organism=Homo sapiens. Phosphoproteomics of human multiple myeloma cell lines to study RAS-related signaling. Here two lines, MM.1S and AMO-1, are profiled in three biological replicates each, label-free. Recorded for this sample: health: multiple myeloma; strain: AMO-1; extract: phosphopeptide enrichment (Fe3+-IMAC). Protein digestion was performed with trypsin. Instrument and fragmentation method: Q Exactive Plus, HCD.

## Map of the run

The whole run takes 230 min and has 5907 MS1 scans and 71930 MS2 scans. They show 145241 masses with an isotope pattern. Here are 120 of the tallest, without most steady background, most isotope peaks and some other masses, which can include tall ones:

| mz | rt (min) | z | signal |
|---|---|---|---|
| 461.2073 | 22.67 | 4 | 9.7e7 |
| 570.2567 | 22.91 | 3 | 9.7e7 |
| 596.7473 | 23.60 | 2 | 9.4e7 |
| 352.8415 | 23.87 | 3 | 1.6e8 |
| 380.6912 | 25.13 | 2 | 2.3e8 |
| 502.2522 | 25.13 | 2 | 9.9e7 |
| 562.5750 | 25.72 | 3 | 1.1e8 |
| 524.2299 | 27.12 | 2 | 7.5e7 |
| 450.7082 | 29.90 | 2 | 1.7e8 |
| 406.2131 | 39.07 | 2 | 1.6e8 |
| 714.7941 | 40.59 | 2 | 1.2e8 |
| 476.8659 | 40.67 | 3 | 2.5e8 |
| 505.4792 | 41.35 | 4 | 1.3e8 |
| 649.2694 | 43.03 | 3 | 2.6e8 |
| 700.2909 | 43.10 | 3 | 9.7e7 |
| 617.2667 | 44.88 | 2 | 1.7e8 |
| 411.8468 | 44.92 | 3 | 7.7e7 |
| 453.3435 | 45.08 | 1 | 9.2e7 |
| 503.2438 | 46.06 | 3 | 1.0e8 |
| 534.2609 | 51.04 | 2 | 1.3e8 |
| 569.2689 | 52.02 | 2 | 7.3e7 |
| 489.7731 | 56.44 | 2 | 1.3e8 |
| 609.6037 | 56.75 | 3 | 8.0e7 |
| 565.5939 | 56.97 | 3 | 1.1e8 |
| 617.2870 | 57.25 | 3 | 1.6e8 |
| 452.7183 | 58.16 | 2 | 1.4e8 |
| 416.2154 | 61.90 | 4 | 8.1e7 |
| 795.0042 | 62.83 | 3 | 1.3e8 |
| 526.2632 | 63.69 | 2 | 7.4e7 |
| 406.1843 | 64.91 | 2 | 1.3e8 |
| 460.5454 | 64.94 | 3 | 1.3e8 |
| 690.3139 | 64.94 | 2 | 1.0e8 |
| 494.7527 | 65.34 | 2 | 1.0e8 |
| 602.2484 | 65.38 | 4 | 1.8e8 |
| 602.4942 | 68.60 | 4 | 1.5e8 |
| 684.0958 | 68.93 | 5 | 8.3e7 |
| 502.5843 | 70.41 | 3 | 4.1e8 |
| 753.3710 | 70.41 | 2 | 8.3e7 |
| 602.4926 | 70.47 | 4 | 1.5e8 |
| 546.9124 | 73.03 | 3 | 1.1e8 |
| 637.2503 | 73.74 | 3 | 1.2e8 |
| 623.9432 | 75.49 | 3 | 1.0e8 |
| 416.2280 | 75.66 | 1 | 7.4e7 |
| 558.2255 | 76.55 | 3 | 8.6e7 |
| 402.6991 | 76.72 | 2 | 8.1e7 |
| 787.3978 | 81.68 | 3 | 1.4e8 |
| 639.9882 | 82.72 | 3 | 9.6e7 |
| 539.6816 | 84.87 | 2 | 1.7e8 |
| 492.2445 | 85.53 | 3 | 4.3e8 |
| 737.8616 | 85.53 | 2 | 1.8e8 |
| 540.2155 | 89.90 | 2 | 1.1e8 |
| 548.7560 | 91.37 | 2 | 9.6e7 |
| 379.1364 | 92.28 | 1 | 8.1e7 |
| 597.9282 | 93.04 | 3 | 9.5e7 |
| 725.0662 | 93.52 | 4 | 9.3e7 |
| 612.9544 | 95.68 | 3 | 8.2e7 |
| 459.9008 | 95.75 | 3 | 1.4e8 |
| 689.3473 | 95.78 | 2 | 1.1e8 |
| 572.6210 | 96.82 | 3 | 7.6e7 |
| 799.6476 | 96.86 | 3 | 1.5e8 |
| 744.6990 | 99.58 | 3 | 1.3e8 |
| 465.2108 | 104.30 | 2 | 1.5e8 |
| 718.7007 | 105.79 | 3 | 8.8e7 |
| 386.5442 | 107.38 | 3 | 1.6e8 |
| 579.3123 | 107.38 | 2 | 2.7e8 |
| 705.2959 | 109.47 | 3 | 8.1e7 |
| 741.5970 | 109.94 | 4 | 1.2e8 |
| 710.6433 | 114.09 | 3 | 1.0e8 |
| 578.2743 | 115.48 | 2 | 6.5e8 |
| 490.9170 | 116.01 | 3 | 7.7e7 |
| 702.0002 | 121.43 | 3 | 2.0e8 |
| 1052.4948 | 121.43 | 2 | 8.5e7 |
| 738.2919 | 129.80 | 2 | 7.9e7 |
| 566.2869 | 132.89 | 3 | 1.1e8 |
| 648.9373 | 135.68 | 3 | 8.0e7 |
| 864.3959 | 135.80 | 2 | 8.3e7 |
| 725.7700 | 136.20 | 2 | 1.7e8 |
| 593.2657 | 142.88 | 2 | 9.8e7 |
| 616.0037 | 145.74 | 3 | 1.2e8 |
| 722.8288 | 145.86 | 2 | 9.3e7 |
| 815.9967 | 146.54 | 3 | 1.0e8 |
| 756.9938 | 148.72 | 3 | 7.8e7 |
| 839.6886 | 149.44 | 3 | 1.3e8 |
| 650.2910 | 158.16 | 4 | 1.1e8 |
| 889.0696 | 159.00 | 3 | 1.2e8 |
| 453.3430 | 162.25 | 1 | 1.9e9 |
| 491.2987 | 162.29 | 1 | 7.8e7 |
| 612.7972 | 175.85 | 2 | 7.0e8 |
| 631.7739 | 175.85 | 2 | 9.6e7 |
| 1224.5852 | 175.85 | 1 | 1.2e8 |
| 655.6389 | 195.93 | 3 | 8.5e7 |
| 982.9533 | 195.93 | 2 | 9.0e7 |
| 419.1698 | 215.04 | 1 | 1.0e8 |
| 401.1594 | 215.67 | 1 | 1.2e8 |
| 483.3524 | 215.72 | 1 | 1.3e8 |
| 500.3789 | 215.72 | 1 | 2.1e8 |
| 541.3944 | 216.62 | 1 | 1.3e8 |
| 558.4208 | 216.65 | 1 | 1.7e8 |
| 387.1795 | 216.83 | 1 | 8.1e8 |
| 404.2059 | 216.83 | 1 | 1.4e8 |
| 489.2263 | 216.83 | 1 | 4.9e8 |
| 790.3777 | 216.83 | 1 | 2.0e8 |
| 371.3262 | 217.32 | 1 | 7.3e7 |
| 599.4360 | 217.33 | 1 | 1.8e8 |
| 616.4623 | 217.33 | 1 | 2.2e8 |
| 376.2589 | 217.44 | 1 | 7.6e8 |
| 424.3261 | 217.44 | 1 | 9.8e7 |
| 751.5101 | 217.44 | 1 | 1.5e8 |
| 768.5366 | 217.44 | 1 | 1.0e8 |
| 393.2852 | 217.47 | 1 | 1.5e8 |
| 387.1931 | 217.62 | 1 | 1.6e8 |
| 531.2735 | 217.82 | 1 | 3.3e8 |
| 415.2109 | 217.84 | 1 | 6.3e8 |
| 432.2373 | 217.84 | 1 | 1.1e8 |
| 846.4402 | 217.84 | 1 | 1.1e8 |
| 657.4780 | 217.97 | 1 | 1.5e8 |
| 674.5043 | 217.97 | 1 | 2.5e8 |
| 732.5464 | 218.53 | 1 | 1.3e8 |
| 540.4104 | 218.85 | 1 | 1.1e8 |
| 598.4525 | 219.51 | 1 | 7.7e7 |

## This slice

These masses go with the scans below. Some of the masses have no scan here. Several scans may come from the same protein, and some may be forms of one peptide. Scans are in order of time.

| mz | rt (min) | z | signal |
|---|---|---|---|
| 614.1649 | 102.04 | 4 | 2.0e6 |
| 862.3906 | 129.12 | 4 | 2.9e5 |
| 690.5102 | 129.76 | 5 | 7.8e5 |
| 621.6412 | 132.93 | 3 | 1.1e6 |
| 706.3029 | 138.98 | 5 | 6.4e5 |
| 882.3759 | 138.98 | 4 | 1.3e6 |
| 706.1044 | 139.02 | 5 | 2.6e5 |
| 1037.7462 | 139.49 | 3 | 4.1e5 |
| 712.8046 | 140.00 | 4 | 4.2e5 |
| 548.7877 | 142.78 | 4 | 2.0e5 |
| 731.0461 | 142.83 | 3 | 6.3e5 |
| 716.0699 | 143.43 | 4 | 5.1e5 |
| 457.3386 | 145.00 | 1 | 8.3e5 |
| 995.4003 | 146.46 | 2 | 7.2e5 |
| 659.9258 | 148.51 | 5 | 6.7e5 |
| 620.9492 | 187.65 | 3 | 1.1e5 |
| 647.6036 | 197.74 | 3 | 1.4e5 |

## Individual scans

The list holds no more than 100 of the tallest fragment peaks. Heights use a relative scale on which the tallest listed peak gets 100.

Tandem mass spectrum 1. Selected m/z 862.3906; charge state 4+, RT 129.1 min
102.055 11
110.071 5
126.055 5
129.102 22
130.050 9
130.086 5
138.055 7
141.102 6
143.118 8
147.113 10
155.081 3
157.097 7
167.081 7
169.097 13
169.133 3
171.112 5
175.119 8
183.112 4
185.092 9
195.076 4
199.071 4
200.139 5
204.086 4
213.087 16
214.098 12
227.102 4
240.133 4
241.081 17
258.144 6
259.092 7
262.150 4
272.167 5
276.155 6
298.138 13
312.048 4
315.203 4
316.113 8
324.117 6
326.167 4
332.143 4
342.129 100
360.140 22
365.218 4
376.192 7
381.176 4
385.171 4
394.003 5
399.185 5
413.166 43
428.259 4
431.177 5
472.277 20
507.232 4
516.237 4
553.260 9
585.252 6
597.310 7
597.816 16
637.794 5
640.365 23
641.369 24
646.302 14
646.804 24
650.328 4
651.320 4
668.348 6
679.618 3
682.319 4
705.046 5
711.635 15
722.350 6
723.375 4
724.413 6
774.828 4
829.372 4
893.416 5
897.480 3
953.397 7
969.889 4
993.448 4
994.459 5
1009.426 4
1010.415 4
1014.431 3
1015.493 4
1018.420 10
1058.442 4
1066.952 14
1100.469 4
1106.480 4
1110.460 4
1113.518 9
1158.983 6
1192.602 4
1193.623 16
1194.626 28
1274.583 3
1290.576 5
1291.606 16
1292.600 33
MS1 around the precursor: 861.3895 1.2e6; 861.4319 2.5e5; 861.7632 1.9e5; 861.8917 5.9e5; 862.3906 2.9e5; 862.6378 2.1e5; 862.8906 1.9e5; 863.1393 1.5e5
Top candidate: QVQSRS(ph)PPAVPSPPSSTDHSSHFSNFNDNSR
Est. probability: 75%
Competing matches: QVQS(ph)RSPPAVPSPPSSTDHSSHFSNFNDNSR, 15%
The doubt is over which residue is modified.
Source protein: Probable helicase with zinc finger domain (HELZ, P42694)
Fragment assignments, taking the likeliest candidate: {"imm(H)": 110.07, "y1": 175.12, "a2": 200.14, "y2": 262.15, "y3": 376.19, "b9-H2O^2": 507.23, "b9^2": 516.24, "b6-H3PO4": 668.35, "y19^3": 711.64, "y13^2": 774.83, "y8": 953.40, "y17^2": 969.89, "y18-H2O^2": 1009.43, "b9-NH3": 1014.43, "y18^2": 1018.42, "y19-NH3^2": 1058.44, "y19^2": 1066.95, "y9": 1100.47, "y20^2": 1110.46, "b10-NH3": 1113.52, "y21^2": 1158.98}

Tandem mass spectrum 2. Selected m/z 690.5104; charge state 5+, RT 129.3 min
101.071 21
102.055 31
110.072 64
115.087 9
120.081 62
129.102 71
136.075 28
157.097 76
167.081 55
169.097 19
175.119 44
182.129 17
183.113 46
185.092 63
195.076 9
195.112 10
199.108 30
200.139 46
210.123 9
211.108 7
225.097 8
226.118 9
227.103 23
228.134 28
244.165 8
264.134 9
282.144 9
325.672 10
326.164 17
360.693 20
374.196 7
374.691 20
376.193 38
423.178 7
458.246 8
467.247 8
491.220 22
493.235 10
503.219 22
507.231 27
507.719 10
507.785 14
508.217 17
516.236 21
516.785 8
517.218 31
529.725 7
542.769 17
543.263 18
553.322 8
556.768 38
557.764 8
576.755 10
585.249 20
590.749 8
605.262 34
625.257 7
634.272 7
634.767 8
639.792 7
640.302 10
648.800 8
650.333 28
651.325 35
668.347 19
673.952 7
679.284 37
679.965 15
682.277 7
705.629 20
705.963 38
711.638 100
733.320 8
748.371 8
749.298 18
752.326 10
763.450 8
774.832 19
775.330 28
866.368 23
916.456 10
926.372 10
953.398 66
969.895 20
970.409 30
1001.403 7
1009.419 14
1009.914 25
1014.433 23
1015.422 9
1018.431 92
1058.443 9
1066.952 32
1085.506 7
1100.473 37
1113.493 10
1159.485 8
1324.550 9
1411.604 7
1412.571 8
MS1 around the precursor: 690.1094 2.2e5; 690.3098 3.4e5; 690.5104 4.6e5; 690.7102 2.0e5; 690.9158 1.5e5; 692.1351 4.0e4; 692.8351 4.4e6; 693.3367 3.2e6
Top candidate: QVQSRS(ph)PPAVPSPPSSTDHSSHFSNFNDNSR picked at isotope +2
Est. probability: 65%
Competing matches: QVQS(ph)RSPPAVPSPPSSTDHSSHFSNFNDNSR picked at isotope +2, 35%
The doubt is over which residue is modified.
Source protein: Probable helicase with zinc finger domain (HELZ, P42694)
Fragment assignments, taking the likeliest candidate: {"a1": 101.07, "imm(H)": 110.07, "imm(F)": 120.08, "PS-CO internal": 157.10, "PS-H2O internal": 167.08, "PA internal": 169.10, "y1": 175.12, "PS internal": 185.09, "PP internal": 195.11, "a2": 200.14, "b2-H2O": 210.12, "b2-NH3": 211.11, "HS internal": 225.10, "b2": 228.13, "PSP-H2O internal": 264.13, "PSP internal": 282.14, "y3": 376.19, "b9-H3PO4^2": 467.25, "y4": 491.22, "b9-H2O^2": 507.23, "b9-NH3^2": 507.72, "b9-NH3^2+i": 508.22, "b9^2": 516.24, "b10-H3PO4^2": 516.79, "b10-H2O^2": 556.77, "PPSSTD internal": 585.25, "y5": 605.26, "PSSTDH internal": 625.26, "b12-H2O^2": 648.80, "b6-H3PO4": 668.35, "y18^3": 679.28, "y19^3": 711.64, "b6-NH3": 749.30, "y6": 752.33, "y13^2": 774.83, "y13^2+i": 775.33, "y7": 866.37, "y16^2": 926.37, "y8": 953.40, "y17^2": 969.90, "y18-H2O^2": 1009.42, "y18-NH3^2": 1009.91, "b9-NH3": 1014.43, "y18^2": 1018.43, "y19-NH3^2": 1058.44, "y19^2": 1066.95, "y9": 1100.47, "b10-NH3": 1113.49, "y11": 1324.55, "y12": 1411.60}

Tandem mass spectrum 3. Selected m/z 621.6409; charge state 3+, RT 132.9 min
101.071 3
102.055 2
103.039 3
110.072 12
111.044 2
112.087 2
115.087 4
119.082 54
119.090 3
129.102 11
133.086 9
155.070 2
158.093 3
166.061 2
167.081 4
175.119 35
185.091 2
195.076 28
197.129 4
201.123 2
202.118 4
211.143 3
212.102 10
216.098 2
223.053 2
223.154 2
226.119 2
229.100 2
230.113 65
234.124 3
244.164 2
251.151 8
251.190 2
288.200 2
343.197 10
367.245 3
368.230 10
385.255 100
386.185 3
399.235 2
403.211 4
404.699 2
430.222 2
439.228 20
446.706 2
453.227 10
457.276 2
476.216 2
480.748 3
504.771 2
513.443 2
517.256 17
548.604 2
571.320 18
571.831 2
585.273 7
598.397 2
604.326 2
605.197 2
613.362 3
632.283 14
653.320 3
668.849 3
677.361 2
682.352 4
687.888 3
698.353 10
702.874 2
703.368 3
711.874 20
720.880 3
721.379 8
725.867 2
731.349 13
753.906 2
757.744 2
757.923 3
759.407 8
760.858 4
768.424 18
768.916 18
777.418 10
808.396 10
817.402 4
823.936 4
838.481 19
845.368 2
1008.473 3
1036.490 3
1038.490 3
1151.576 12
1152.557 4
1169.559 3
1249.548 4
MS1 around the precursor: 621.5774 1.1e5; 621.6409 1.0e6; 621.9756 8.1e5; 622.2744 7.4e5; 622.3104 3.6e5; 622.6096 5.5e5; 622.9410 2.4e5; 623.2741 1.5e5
Top candidate: TQLSQGRSS(ph)PQLDPLR
Est. probability: 90%
Competing matches: TQLSQGRS(ph)SPQLDPLR, 10%
The doubt is over which residue is modified.
Source protein: Protein LSM14 homolog A (LSM14A, Q8ND56)
Fragment assignments, taking the likeliest candidate: {"imm(Q)": 101.07, "imm(R-NH3)": 112.09, "y1-NH3": 158.09, "y1": 175.12, "LS internal": 201.12, "a2": 202.12, "PL internal": 211.14, "b2-H2O": 212.10, "SQ internal": 216.10, "PQ internal": 226.12, "b2": 230.11, "y2": 288.20, "b3": 343.20, "y3-H2O": 367.25, "y3-NH3": 368.23, "y3": 385.26, "b4": 430.22, "y11-H3PO4^2": 604.33, "y5": 613.36, "y11^2": 653.32, "y13-H3PO4^2": 711.87, "y13^2": 760.86, "y14-H3PO4^2": 768.42, "y14-H2O^2": 808.40, "y14^2": 817.40, "y7": 838.48, "b11-H3PO4": 1152.56}

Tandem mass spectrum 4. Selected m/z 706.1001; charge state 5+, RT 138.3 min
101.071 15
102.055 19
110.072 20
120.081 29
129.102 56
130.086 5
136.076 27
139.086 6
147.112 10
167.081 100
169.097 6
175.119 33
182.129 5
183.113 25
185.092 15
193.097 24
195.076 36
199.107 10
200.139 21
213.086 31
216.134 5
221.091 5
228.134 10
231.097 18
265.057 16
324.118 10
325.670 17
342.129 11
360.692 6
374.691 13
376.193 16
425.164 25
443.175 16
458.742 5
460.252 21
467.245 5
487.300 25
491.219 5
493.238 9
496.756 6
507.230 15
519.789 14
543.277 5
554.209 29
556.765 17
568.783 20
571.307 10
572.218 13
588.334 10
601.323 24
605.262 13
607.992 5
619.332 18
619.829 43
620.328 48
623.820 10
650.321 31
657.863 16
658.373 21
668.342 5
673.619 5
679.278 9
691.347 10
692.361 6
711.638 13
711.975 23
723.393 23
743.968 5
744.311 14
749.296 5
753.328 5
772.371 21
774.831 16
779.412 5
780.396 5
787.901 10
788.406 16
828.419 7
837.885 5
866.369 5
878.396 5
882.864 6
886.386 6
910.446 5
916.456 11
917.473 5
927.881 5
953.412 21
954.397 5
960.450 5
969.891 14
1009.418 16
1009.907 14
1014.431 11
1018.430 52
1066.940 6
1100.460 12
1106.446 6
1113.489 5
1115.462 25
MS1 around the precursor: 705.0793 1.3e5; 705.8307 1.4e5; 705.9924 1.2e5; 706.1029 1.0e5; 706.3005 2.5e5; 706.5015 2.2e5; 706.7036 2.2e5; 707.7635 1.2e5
Top candidate: QVQSRS(ph)PPAVPS(ph)PPSSTDHSSHFSNFNDNSR
Est. probability: 65%
Competing matches: QVQS(ph)RSPPAVPS(ph)PPSSTDHSSHFSNFNDNSR, 25%; QVQS(ph)RS(ph)PPAVPSPPSSTDHSSHFSNFNDNSR, 5%
The doubt is over which residue is modified.
Source protein: Probable helicase with zinc finger domain (HELZ, P42694)
Fragment assignments, taking the likeliest candidate: {"a1": 101.07, "imm(H)": 110.07, "imm(F)": 120.08, "y1": 175.12, "a2": 200.14, "b2": 228.13, "y3": 376.19, "b9-H3PO4^2": 467.25, "y4": 491.22, "b9-H2O^2": 507.23, "b10-H2O^2": 556.77, "y5": 605.26, "b6-H3PO4": 668.34, "y18^3": 679.28, "y19^3": 711.64, "y19^3+i": 711.98, "b6-NH3": 749.30, "y13^2": 774.83, "y7": 866.37, "y15^2": 882.86, "y8": 953.41, "y17^2": 969.89, "y18-H2O^2": 1009.42, "y18-NH3^2": 1009.91, "b9-NH3": 1014.43, "y18^2": 1018.43, "y19^2": 1066.94, "y9": 1100.46, "b10-NH3": 1113.49}

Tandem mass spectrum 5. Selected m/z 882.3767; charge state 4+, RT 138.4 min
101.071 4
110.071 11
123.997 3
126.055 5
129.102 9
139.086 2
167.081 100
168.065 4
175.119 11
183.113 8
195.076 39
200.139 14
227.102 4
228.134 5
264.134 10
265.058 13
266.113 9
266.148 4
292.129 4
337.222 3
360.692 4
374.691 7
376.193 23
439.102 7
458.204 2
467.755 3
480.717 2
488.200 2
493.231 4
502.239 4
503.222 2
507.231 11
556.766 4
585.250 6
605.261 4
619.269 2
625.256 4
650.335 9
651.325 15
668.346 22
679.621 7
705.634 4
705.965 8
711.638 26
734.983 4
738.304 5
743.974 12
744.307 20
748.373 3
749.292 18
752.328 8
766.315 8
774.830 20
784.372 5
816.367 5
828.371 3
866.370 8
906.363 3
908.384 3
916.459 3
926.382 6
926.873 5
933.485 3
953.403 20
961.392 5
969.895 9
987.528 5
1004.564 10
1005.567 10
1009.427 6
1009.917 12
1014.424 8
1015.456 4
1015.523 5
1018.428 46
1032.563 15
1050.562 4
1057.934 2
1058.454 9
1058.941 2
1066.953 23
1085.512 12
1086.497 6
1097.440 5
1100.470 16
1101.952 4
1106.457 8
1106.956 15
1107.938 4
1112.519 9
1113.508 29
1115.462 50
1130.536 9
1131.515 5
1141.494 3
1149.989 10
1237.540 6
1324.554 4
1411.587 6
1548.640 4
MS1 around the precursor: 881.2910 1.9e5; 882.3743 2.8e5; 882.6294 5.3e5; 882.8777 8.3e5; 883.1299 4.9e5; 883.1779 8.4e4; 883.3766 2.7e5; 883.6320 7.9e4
Top candidate: QVQSRS(ph)PPAVPS(ph)PPSSTDHSSHFSNFNDNSR
Est. probability: 65%
Competing matches: QVQS(ph)RSPPAVPS(ph)PPSSTDHSSHFSNFNDNSR, 30%
The doubt is over which residue is modified.
Source protein: Probable helicase with zinc finger domain (HELZ, P42694)
Fragment assignments, taking the likeliest candidate: {"a1": 101.07, "imm(H)": 110.07, "y1": 175.12, "a2": 200.14, "b2": 228.13, "S(ph)P internal": 265.06, "PPA internal": 266.15, "y3": 376.19, "b8^2": 480.72, "PSSTD internal": 488.20, "b9-H2O^2": 507.23, "b10-H2O^2": 556.77, "PPSSTD internal": 585.25, "y5": 605.26, "y10^2": 619.27, "PSSTDH internal": 625.26, "b6-H3PO4": 668.35, "b19^3": 705.97, "y19^3": 711.64, "b20^3": 734.98, "b6-NH3": 749.29, "y6": 752.33, "b6": 766.32, "y13^2": 774.83, "y7": 866.37, "y16^2": 926.38, "b9-H3PO4": 933.49, "y8": 953.40, "y17-NH3^2": 961.39, "y17^2": 969.90, "y18-H2O^2": 1009.43, "y18-NH3^2": 1009.92, "b9-NH3": 1014.42, "y18^2": 1018.43, "b10-H3PO4": 1032.56, "y19-H2O^2": 1057.93, "b19^2": 1058.45, "y19^2": 1066.95, "y9": 1100.47, "b20^2": 1101.95, "b10-H2O": 1112.52, "b10-NH3": 1113.51, "b10": 1130.54, "y21-H3PO4^2": 1149.99, "y10": 1237.54, "y11": 1324.55, "y12": 1411.59, "y13": 1548.64}

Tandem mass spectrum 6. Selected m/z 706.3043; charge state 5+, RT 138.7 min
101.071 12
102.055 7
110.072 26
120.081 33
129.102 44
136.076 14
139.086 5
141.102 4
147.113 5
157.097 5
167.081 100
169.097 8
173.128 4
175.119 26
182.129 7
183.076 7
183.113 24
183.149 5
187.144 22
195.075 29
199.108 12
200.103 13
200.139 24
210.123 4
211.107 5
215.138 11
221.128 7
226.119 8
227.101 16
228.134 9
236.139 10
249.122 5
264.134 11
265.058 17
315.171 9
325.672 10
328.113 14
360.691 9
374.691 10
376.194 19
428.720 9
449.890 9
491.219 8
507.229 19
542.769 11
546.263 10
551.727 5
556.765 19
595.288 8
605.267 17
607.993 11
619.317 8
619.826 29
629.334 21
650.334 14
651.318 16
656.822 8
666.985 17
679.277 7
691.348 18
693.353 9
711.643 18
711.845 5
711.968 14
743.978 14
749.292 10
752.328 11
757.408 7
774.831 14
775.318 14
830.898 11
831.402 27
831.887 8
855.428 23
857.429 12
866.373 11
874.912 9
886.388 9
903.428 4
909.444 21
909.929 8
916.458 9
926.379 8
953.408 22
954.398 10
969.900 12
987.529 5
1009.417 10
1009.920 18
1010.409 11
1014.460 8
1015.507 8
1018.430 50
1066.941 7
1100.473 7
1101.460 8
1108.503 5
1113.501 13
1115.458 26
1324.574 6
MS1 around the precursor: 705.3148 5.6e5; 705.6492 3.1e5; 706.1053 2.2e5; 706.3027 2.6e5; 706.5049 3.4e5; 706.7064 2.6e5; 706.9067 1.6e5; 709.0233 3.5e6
Top candidate: QVQS(ph)RS(ph)PPAVPSPPSSTDHSSHFSNFNDNSR picked at isotope +1
Est. probability: 40%
Competing matches: QVQSRS(ph)PPAVPS(ph)PPSSTDHSSHFSNFNDNSR picked at isotope +1, 40%; QVQS(ph)RSPPAVPS(ph)PPSSTDHSSHFSNFNDNSR picked at isotope +1, 15%
The doubt is over which residue is modified.
Source protein: Probable helicase with zinc finger domain (HELZ, P42694)
Fragment assignments, taking the likeliest candidate: {"a1": 101.07, "imm(H)": 110.07, "imm(F)": 120.08, "y1": 175.12, "a2": 200.14, "b2-H2O": 210.12, "b2-NH3": 211.11, "b2": 228.13, "y3": 376.19, "y4": 491.22, "b9-H3PO4^2": 507.23, "b10-H3PO4^2": 556.77, "y5": 605.27, "y18^3": 679.28, "y19^3": 711.64, "y6": 752.33, "y13^2": 774.83, "y7": 866.37, "y16^2": 926.38, "y8": 953.41, "y17^2": 969.90, "y18-H2O^2": 1009.42, "y18-NH3^2": 1009.92, "y18^2": 1018.43, "y19^2": 1066.94, "y9": 1100.47, "y20-H2O^2": 1101.46, "y11": 1324.57}

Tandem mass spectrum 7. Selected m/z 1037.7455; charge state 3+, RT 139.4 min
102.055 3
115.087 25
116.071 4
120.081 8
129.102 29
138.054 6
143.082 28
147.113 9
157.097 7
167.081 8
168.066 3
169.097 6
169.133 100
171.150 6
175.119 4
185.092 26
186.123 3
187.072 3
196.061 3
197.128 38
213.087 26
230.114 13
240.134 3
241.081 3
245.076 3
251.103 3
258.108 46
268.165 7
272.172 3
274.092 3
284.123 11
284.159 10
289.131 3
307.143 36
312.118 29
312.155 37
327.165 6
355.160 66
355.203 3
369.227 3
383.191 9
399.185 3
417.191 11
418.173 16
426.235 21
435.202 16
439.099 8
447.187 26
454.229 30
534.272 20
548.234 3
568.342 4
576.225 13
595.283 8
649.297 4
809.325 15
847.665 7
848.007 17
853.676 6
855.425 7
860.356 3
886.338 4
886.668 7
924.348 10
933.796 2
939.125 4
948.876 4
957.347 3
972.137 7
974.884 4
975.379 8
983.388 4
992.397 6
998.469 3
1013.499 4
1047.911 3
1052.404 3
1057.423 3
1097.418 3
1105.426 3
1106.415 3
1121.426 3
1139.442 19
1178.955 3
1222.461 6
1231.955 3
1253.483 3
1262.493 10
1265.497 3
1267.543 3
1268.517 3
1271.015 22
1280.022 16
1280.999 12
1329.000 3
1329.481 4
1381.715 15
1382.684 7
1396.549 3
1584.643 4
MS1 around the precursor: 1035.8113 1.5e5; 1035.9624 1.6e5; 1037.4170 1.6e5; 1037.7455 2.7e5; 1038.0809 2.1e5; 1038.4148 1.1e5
Top candidate: AADPVPSFDESS(ph)QDTSEKSQDC(cam)DVQC(cam)K picked at isotope +1
Est. probability: 45%
Competing matches: AADPVPSFDESSQDTS(ph)EKSQDC(cam)DVQC(cam)K picked at isotope +1, 20%; AADPVPSFDES(ph)SQDTSEKSQDC(cam)DVQC(cam)K picked at isotope +1, 15%; AADPVPSFDESSQDT(ph)SEKSQDC(cam)DVQC(cam)K picked at isotope +1, 15%
The doubt is over which residue is modified.
Source protein: ATPase family AAA domain-containing protein 5 (ATAD5, Q96QE3)
Fragment assignments, taking the likeliest candidate: {"imm(E)": 102.06, "a2": 115.09, "imm(F)": 120.08, "y1-H2O": 129.10, "b2": 143.08, "y1": 147.11, "a3": 230.11, "b3": 258.11, "ADP internal": 284.12, "VPS internal": 284.16, "y2-H2O": 289.13, "y2": 307.14, "DPV internal": 312.16, "a4": 327.17, "b4": 355.16, "ADPV internal": 383.19, "y3-H2O": 417.19, "y3-NH3": 418.17, "a5": 426.24, "y3": 435.20, "PSFD internal": 447.19, "b5": 454.23, "y4": 534.27, "PSFDE internal": 576.23, "y5": 649.30, "y6": 809.33, "y7": 924.35, "y16-H3PO4^2": 948.88, "y17-H3PO4^2": 992.40, "y8": 1052.40, "y9-H2O": 1121.43, "y9": 1139.44, "b22-H2O^2": 1222.46, "y10": 1267.54, "y22-H3PO4^2": 1280.02, "y22^2": 1329.00, "y13": 1584.64}

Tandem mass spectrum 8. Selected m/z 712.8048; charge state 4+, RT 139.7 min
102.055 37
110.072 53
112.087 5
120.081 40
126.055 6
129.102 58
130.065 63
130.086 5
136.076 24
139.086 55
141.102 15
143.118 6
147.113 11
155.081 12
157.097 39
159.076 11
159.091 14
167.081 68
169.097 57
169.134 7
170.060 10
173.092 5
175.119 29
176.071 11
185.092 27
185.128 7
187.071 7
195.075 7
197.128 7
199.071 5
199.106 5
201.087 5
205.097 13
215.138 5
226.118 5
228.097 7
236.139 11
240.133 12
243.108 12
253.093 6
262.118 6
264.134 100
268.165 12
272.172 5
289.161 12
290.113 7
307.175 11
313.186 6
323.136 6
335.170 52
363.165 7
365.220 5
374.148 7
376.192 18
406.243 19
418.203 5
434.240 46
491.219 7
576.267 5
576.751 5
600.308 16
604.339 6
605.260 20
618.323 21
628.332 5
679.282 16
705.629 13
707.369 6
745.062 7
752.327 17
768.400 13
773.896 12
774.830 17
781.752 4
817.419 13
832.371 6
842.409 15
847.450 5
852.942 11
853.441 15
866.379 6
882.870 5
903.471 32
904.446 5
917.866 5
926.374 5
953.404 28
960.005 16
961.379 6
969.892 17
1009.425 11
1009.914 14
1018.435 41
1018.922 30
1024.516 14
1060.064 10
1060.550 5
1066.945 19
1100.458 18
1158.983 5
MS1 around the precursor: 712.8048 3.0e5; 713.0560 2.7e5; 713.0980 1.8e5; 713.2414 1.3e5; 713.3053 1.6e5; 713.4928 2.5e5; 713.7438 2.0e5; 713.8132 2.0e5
Top candidate: S(ph)PPAVPSPPSSTDHSSHFSNFNDNSR
Est. probability: 90%
Competing matches: SPPAVPS(ph)PPSSTDHSSHFSNFNDNSR, 10%
The doubt is over which residue is modified.
Source protein: Probable helicase with zinc finger domain (HELZ, P42694)
Fragment assignments, taking the likeliest candidate: {"imm(H)": 110.07, "imm(R-NH3)": 112.09, "imm(F)": 120.08, "PA-CO internal": 141.10, "PS-CO internal": 157.10, "b2-H3PO4": 167.08, "PA internal": 169.10, "VP-CO internal": 169.13, "y1": 175.12, "PS internal": 185.09, "VP internal": 197.13, "DH internal": 253.09, "NF internal": 262.12, "b3-H3PO4": 264.13, "PAV internal": 268.17, "b4-H3PO4": 335.17, "y3": 376.19, "b5-H3PO4": 434.24, "y4": 491.22, "y5": 605.26, "b7-H3PO4": 618.32, "y18^3": 679.28, "y6": 752.33, "y13^2": 774.83, "y7": 866.38, "y15^2": 882.87, "y16-NH3^2": 917.87, "y16^2": 926.37, "y8": 953.40, "y17-NH3^2": 961.38, "y17^2": 969.89, "y18-H2O^2": 1009.43, "y18-NH3^2": 1009.91, "y18^2": 1018.44, "y19^2": 1066.95, "y9": 1100.46, "y21^2": 1158.98}

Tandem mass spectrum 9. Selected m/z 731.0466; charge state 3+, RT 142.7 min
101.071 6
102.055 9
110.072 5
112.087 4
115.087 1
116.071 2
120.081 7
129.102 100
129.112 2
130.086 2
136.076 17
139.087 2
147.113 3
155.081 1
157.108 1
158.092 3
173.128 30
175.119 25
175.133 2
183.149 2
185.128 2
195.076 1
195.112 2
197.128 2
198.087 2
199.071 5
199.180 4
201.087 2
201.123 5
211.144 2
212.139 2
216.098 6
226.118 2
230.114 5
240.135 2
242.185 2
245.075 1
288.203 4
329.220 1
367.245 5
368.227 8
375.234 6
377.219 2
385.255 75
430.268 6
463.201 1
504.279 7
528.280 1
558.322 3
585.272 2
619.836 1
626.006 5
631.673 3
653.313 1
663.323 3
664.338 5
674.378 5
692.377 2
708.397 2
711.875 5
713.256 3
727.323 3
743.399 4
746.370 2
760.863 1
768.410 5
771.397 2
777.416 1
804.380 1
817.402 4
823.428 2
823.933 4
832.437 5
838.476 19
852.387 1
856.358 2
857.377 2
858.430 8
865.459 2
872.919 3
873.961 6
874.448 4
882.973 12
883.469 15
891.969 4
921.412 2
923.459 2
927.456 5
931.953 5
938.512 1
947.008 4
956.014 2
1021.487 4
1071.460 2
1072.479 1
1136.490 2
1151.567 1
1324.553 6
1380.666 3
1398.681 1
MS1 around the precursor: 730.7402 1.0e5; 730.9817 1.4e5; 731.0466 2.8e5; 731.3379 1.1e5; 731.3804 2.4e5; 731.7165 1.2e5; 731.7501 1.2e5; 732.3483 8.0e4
Compared with scan 3, the neutral mass is about 328.22 Da heavier. Shared peaks include that scan's y1, y2, y3, y7, y11^2, y13^2 and y14^2. Moved by the same mass: that scan's b2 to 558.32 (b5 here).
Top candidate: SLKTQLSQGRSS(ph)PQLDPLR
Est. probability: 80%
Competing matches: SLKTQLSQGRS(ph)SPQLDPLR, 15%
The doubt is over which residue is modified.
Source protein: Protein LSM14 homolog A (LSM14A, Q8ND56)
Fragment assignments, taking the likeliest candidate: {"imm(Q)": 101.07, "imm(R-NH3)": 112.09, "imm(R)": 129.11, "y1-H2O": 157.11, "y1-NH3": 158.09, "a2": 173.13, "y1": 175.12, "b2": 201.12, "y2": 288.20, "b3": 329.22, "y3-H2O": 367.25, "y3-NH3": 368.23, "y3": 385.26, "b4": 430.27, "b5": 558.32, "y11^2": 653.31, "y17^3": 664.34, "y13-H3PO4^2": 711.88, "y13^2": 760.86, "y14-H3PO4^2": 768.41, "y14^2": 817.40, "y15-H3PO4^2": 832.44, "y7": 838.48, "y15-NH3^2": 872.92, "y16-H3PO4^2": 882.97, "y16-H3PO4^2+i": 883.47, "y16-NH3^2": 923.46, "y16^2": 931.95, "y17-H3PO4^2": 947.01}

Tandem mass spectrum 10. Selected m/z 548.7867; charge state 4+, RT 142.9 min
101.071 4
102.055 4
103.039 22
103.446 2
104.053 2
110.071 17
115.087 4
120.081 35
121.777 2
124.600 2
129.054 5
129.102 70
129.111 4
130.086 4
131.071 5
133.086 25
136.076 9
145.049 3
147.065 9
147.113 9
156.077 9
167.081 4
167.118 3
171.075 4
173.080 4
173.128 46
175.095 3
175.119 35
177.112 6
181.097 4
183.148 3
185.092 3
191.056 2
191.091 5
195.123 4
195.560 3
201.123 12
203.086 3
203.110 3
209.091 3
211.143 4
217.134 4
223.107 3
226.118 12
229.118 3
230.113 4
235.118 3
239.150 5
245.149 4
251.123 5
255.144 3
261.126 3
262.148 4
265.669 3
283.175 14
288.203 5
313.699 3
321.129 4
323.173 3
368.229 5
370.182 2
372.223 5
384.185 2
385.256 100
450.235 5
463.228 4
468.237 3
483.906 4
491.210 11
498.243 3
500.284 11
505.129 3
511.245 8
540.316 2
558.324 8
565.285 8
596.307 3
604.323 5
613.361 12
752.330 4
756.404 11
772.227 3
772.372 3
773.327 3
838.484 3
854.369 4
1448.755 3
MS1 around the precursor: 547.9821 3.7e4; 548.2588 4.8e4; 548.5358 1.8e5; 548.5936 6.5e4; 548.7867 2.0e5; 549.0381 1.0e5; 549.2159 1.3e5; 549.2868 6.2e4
Top candidate: SLKTQLSQGRSS(ph)PQLDPLR picked at isotope +1
Est. probability: 70%
Competing matches: SLKTQLSQGRS(ph)SPQLDPLR picked at isotope +1, 15%; SLKTQLS(ph)QGRSSPQLDPLR picked at isotope +1, 5%
The doubt is over which residue is modified.
Source protein: Protein LSM14 homolog A (LSM14A, Q8ND56)
Fragment assignments, taking the likeliest candidate: {"imm(Q)": 101.07, "a2": 173.13, "y1": 175.12, "b2": 201.12, "y2": 288.20, "y3-NH3": 368.23, "y3": 385.26, "y4": 500.28, "b5-H2O": 540.32, "b5": 558.32, "y5": 613.36, "y7": 838.48}

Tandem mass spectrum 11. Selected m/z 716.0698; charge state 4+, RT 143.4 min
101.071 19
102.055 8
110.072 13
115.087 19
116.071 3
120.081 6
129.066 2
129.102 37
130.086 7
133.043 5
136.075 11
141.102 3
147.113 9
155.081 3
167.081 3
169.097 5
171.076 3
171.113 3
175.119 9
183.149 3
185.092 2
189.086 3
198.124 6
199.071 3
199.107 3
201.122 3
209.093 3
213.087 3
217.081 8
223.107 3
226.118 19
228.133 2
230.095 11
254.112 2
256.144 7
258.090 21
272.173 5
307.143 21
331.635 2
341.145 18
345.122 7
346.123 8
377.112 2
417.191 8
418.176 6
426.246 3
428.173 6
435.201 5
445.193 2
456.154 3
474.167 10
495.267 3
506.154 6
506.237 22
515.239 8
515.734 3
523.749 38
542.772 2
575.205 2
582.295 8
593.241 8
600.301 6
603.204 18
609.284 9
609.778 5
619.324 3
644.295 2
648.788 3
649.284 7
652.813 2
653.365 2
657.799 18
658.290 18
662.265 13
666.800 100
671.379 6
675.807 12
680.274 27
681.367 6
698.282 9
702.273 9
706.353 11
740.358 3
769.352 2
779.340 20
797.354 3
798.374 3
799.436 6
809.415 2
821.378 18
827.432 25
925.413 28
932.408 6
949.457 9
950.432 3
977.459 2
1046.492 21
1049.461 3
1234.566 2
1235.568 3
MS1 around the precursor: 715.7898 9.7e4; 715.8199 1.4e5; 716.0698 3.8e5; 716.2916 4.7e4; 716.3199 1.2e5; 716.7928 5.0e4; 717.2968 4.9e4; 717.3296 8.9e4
Top candidate: RIS(ph)SSSVQPC(cam)SEEVSTPQDSLAQC(cam)K picked at isotope +1
Est. probability: 60%
Competing matches: RISS(ph)SSVQPC(cam)SEEVSTPQDSLAQC(cam)K picked at isotope +1, 30%; RISSS(ph)SVQPC(cam)SEEVSTPQDSLAQC(cam)K picked at isotope +1, 5%
The doubt is over which residue is modified.
Source protein: Probable helicase with zinc finger domain (HELZ, P42694)
Fragment assignments, taking the likeliest candidate: {"imm(Q)": 101.07, "imm(E)": 102.06, "y1-H2O": 129.10, "y1-NH3": 130.09, "imm(C(cam))": 133.04, "y1": 147.11, "y2": 307.14, "PQD internal": 341.15, "PC(cam)S internal": 345.12, "SEE internal": 346.12, "C(cam)SE internal": 377.11, "y3-H2O": 417.19, "y3-NH3": 418.18, "b4-H3PO4": 426.25, "PQDS internal": 428.17, "y3": 435.20, "SEEV internal": 445.19, "PC(cam)SE internal": 474.17, "C(cam)SEE internal": 506.15, "y4": 506.24, "y9-NH3^2": 515.24, "y9^2": 523.75, "b5-H2O": 593.24, "PC(cam)SEE internal": 603.20, "y5": 619.32, "b6-H2O": 680.27, "b6": 698.28, "PC(cam)SEEV internal": 702.27, "y6": 706.35, "b7-H2O": 779.34, "b7": 797.35, "y7": 821.38, "b8-H3PO4": 827.43, "b8": 925.41, "y8-NH3": 932.41, "y9": 1046.49, "y11": 1234.57, "y11+i": 1235.57}

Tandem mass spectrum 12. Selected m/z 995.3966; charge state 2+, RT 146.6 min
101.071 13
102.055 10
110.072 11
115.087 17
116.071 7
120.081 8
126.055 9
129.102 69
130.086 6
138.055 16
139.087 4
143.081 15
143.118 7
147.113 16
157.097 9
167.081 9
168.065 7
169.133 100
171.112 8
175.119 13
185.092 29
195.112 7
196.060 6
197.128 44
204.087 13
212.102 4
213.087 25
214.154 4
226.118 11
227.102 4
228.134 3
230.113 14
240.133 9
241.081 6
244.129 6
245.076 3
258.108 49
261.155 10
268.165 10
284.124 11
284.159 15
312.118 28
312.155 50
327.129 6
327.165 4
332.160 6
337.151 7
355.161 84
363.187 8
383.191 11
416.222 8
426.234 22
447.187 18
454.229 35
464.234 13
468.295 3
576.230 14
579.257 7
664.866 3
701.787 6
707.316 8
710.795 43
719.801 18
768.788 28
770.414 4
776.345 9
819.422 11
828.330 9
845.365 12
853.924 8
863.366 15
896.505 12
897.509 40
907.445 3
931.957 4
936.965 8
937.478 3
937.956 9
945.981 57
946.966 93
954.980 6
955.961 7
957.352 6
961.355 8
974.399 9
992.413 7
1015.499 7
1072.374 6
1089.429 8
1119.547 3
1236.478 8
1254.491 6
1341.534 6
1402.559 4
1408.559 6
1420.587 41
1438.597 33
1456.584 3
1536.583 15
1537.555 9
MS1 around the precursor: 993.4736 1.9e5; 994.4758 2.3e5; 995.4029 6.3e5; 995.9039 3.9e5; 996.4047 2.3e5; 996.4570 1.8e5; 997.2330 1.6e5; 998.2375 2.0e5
Top candidate: AADPVPSFDESS(ph)QDTSEK
Est. probability: 75%
Competing matches: AADPVPSFDES(ph)SQDTSEK, 15%
The doubt is over which residue is modified.
Source protein: ATPase family AAA domain-containing protein 5 (ATAD5, Q96QE3)
Fragment assignments, taking the likeliest candidate: {"imm(Q)": 101.07, "imm(E)": 102.06, "a2": 115.09, "imm(F)": 120.08, "y1-H2O": 129.10, "y1-NH3": 130.09, "b2": 143.08, "y1": 147.11, "a3": 230.11, "b3": 258.11, "ADP internal": 284.12, "VPS internal": 284.16, "DPV internal": 312.16, "a4": 327.17, "PSF internal": 332.16, "b4-H2O": 337.15, "b4": 355.16, "y3": 363.19, "ADPV internal": 383.19, "a5": 426.23, "PSFD internal": 447.19, "b5": 454.23, "y4": 464.23, "PSFDE internal": 576.23, "y5": 579.26, "y6": 707.32, "y13-H3PO4^2": 719.80, "y13^2": 768.79, "y7-H3PO4": 776.35, "y8-H3PO4": 863.37, "y8": 961.36, "y9-H3PO4": 992.41, "y9-H2O": 1072.37, "y12-H3PO4": 1341.53, "y13-H3PO4": 1438.60, "y13": 1536.58}

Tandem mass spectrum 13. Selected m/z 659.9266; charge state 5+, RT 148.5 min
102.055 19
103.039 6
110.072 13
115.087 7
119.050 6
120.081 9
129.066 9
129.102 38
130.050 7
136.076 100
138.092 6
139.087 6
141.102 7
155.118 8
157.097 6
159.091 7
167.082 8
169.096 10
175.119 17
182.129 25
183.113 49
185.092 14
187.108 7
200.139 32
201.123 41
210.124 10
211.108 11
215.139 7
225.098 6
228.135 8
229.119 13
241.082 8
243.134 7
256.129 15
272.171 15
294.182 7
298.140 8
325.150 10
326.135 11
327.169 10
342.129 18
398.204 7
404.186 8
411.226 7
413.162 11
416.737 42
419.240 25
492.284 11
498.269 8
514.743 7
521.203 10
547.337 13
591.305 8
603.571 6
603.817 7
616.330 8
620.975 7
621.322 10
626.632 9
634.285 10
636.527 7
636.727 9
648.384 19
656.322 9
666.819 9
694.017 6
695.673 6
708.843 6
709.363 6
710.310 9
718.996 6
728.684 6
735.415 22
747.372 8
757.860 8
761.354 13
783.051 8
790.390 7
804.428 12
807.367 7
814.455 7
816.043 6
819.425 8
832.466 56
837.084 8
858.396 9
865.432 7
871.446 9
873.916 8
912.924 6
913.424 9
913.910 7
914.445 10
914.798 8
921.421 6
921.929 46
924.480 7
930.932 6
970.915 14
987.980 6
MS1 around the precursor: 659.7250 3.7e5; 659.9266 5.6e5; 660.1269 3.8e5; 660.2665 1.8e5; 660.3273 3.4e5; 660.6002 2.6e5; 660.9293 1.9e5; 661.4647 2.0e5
Top candidate: QVDLES(ph)NPQNRSPESRPSVVYPSTKFPR picked at isotope +1
Est. probability: 35%
Competing matches: QVDLESNPQNRS(ph)PESRPSVVYPSTKFPR picked at isotope +1, 35%; QVDLESNPQNRSPES(ph)RPSVVYPSTKFPR picked at isotope +1, 5%; QVDLESNPQNRSPESRPS(ph)VVYPSTKFPR picked at isotope +1, 5%
The doubt is over which residue is modified.
Source protein: Probable helicase with zinc finger domain (HELZ, P42694)
Fragment assignments, taking the likeliest candidate: {"imm(E)": 102.06, "imm(F)": 120.08, "imm(Y)": 136.08, "y1": 175.12, "a2": 200.14, "y3^2": 210.12, "b2-NH3": 211.11, "b2": 228.14, "y2": 272.17, "b3-H2O": 325.15, "b3-NH3": 326.14, "y7^2": 416.74, "y3": 419.24, "y8^2": 498.27, "y4": 547.34, "y16^3": 616.33, "y5": 648.38, "precursor-NH3^5": 656.32, "y6": 735.42, "y7-H2O": 814.46, "y7": 832.47}

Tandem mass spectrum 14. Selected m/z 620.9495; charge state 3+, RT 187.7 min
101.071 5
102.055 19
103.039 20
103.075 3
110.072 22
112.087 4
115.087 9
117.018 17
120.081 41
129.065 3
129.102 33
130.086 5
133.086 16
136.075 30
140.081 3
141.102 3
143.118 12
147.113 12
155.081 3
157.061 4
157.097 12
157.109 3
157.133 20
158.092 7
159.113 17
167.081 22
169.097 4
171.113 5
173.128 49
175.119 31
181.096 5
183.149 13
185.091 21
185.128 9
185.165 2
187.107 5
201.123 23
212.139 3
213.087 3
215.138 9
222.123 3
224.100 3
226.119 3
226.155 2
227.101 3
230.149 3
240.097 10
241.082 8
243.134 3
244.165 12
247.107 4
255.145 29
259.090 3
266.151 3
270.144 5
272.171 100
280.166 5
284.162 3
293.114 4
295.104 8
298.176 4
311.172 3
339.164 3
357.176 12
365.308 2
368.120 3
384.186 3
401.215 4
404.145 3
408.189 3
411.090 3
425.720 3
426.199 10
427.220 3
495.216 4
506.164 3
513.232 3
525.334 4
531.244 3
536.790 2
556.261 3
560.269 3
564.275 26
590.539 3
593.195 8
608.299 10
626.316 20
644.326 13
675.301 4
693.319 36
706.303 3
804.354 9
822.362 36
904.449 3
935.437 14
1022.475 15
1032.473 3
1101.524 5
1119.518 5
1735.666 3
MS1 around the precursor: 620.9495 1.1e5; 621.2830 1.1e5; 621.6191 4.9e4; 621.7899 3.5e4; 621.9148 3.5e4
Top candidate: TVS(ph)SSSLPSLEEYEPR
Est. probability: 65%
Competing matches: TVSSSS(ph)LPSLEEYEPR, 20%; TVSSS(ph)SLPSLEEYEPR, 5%; TVSS(ph)SSLPSLEEYEPR, 5%
The doubt is over which residue is modified.
Source protein: Probable helicase with zinc finger domain (HELZ, P42694)
Fragment assignments, taking the likeliest candidate: {"imm(E)": 102.06, "imm(R-NH3)": 112.09, "imm(Y)": 136.08, "PS-CO internal": 157.10, "y1-H2O": 157.11, "y1-NH3": 158.09, "PS-H2O internal": 167.08, "a2": 173.13, "y1": 175.12, "PS internal": 185.09, "b2": 201.12, "LE-CO internal": 215.14, "EP internal": 227.10, "EE-H2O internal": 241.08, "LE internal": 243.13, "y2-NH3": 255.15, "EE internal": 259.09, "b3-H3PO4": 270.14, "y2": 272.17, "SLP-H2O internal": 280.17, "EY internal": 293.11, "SLP internal": 298.18, "b4-H3PO4": 357.18, "b3": 368.12, "y3-NH3": 384.19, "y3": 401.22, "PSLE internal": 427.22, "b6-H3PO4": 531.24, "PSLEE internal": 556.26, "y9^2": 560.27, "y4": 564.28, "y10-NH3^2": 608.30, "b7-H3PO4": 644.33, "y5-H2O": 675.30, "y5": 693.32, "y6-H2O": 804.35, "y6": 822.36, "y7": 935.44, "y8": 1022.48, "y9-H2O": 1101.52}

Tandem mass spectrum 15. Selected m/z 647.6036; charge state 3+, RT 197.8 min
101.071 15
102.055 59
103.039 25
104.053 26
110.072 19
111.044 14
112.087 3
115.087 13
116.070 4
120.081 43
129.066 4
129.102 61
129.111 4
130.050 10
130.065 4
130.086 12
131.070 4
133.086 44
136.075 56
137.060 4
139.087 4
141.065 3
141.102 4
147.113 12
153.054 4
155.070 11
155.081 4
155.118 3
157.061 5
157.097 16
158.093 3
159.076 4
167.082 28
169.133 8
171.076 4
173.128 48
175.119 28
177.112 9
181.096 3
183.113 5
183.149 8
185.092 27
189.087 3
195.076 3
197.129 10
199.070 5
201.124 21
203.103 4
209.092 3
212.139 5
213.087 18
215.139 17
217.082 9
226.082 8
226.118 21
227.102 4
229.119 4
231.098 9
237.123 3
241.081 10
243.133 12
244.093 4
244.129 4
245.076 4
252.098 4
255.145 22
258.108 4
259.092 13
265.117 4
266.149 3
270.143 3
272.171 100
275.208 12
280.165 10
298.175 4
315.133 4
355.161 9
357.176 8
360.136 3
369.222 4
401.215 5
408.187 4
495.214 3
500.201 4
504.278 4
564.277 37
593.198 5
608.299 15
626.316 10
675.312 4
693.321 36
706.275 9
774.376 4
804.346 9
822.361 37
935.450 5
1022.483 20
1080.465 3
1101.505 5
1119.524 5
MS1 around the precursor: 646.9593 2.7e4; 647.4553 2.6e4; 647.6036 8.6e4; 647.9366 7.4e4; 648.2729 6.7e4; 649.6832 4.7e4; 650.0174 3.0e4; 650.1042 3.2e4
Top candidate: TVS(ph)SSS(ph)LPSLEEYEPR
Est. probability: 35%
Competing matches: TVSSS(ph)S(ph)LPSLEEYEPR, 25%; TVSS(ph)SS(ph)LPSLEEYEPR, 25%; TVS(ph)SS(ph)SLPSLEEYEPR, 10%
The doubt is over which residue is modified.
Source protein: Probable helicase with zinc finger domain (HELZ, P42694)
Fragment assignments, taking the likeliest candidate: {"imm(E)": 102.06, "imm(R-NH3)": 112.09, "imm(Y)": 136.08, "y1-NH3": 158.09, "a2": 173.13, "y1": 175.12, "b2-H2O": 183.11, "b2": 201.12, "y2-NH3": 255.15, "b3-H3PO4": 270.14, "y2": 272.17, "LPS-H2O internal": 280.17, "LPS internal": 298.18, "b4-H3PO4": 357.18, "y3": 401.22, "y4": 564.28, "y10-NH3^2": 608.30, "y5-H2O": 675.31, "y5": 693.32, "y6-H2O": 804.35, "y6": 822.36, "y7": 935.45, "y8": 1022.48, "y9": 1119.52}

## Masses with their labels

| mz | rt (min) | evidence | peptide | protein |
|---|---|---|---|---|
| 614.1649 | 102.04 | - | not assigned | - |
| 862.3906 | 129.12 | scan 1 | QVQSRS(ph)PPAVPSPPSSTDHSSHFSNFNDNSR (site uncertain) | HELZ |
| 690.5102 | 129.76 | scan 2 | QVQSRS(ph)PPAVPSPPSSTDHSSHFSNFNDNSR picked at isotope +2 (site uncertain) | HELZ |
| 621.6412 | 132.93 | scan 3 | TQLSQGRSS(ph)PQLDPLR (site uncertain) | LSM14A |
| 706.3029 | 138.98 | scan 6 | QVQS(ph)RS(ph)PPAVPSPPSSTDHSSHFSNFNDNSR picked at isotope +1 (site uncertain) | HELZ |
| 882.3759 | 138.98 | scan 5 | QVQSRS(ph)PPAVPS(ph)PPSSTDHSSHFSNFNDNSR (site uncertain) | HELZ |
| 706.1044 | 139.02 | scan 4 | QVQSRS(ph)PPAVPS(ph)PPSSTDHSSHFSNFNDNSR (site uncertain) | HELZ |
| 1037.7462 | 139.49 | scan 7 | AADPVPSFDESS(ph)QDTSEKSQDC(cam)DVQC(cam)K picked at isotope +1 (site uncertain) | ATAD5 |
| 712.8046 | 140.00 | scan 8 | S(ph)PPAVPSPPSSTDHSSHFSNFNDNSR (site uncertain) | HELZ |
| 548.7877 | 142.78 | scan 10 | SLKTQLSQGRSS(ph)PQLDPLR picked at isotope +1 (site uncertain) | LSM14A |
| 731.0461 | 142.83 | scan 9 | SLKTQLSQGRSS(ph)PQLDPLR (site uncertain) | LSM14A |
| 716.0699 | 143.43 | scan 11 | RIS(ph)SSSVQPC(cam)SEEVSTPQDSLAQC(cam)K picked at isotope +1 (site uncertain) | HELZ |
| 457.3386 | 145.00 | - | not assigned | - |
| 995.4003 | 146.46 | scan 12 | AADPVPSFDESS(ph)QDTSEK (site uncertain) | ATAD5 |
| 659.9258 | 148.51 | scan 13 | QVDLES(ph)NPQNRSPESRPSVVYPSTKFPR picked at isotope +1 (site uncertain) | HELZ |
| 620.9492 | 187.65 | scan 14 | TVS(ph)SSSLPSLEEYEPR (site uncertain) | HELZ |
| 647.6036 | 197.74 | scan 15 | TVS(ph)SSS(ph)LPSLEEYEPR (site uncertain) | HELZ |

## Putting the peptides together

- Scans 1, 2, 4, 5, 6, 8, 11, 13, 14 and 15: 5 peptides of Probable helicase with zinc finger domain (HELZ, P42694). These scans cover residues 1306-1333, 1609-1639, 1736-1751 and 1761-1785 of its 1942 residues.
- Scans 3, 9 and 10: 2 peptides of Protein LSM14 homolog A (LSM14A, Q8ND56). These scans cover residues 172-190 of its 463 residues.
- Scans 7 and 12: 2 peptides of ATPase family AAA domain-containing protein 5 (ATAD5, Q96QE3). These scans cover residues 806-832 of its 1844 residues.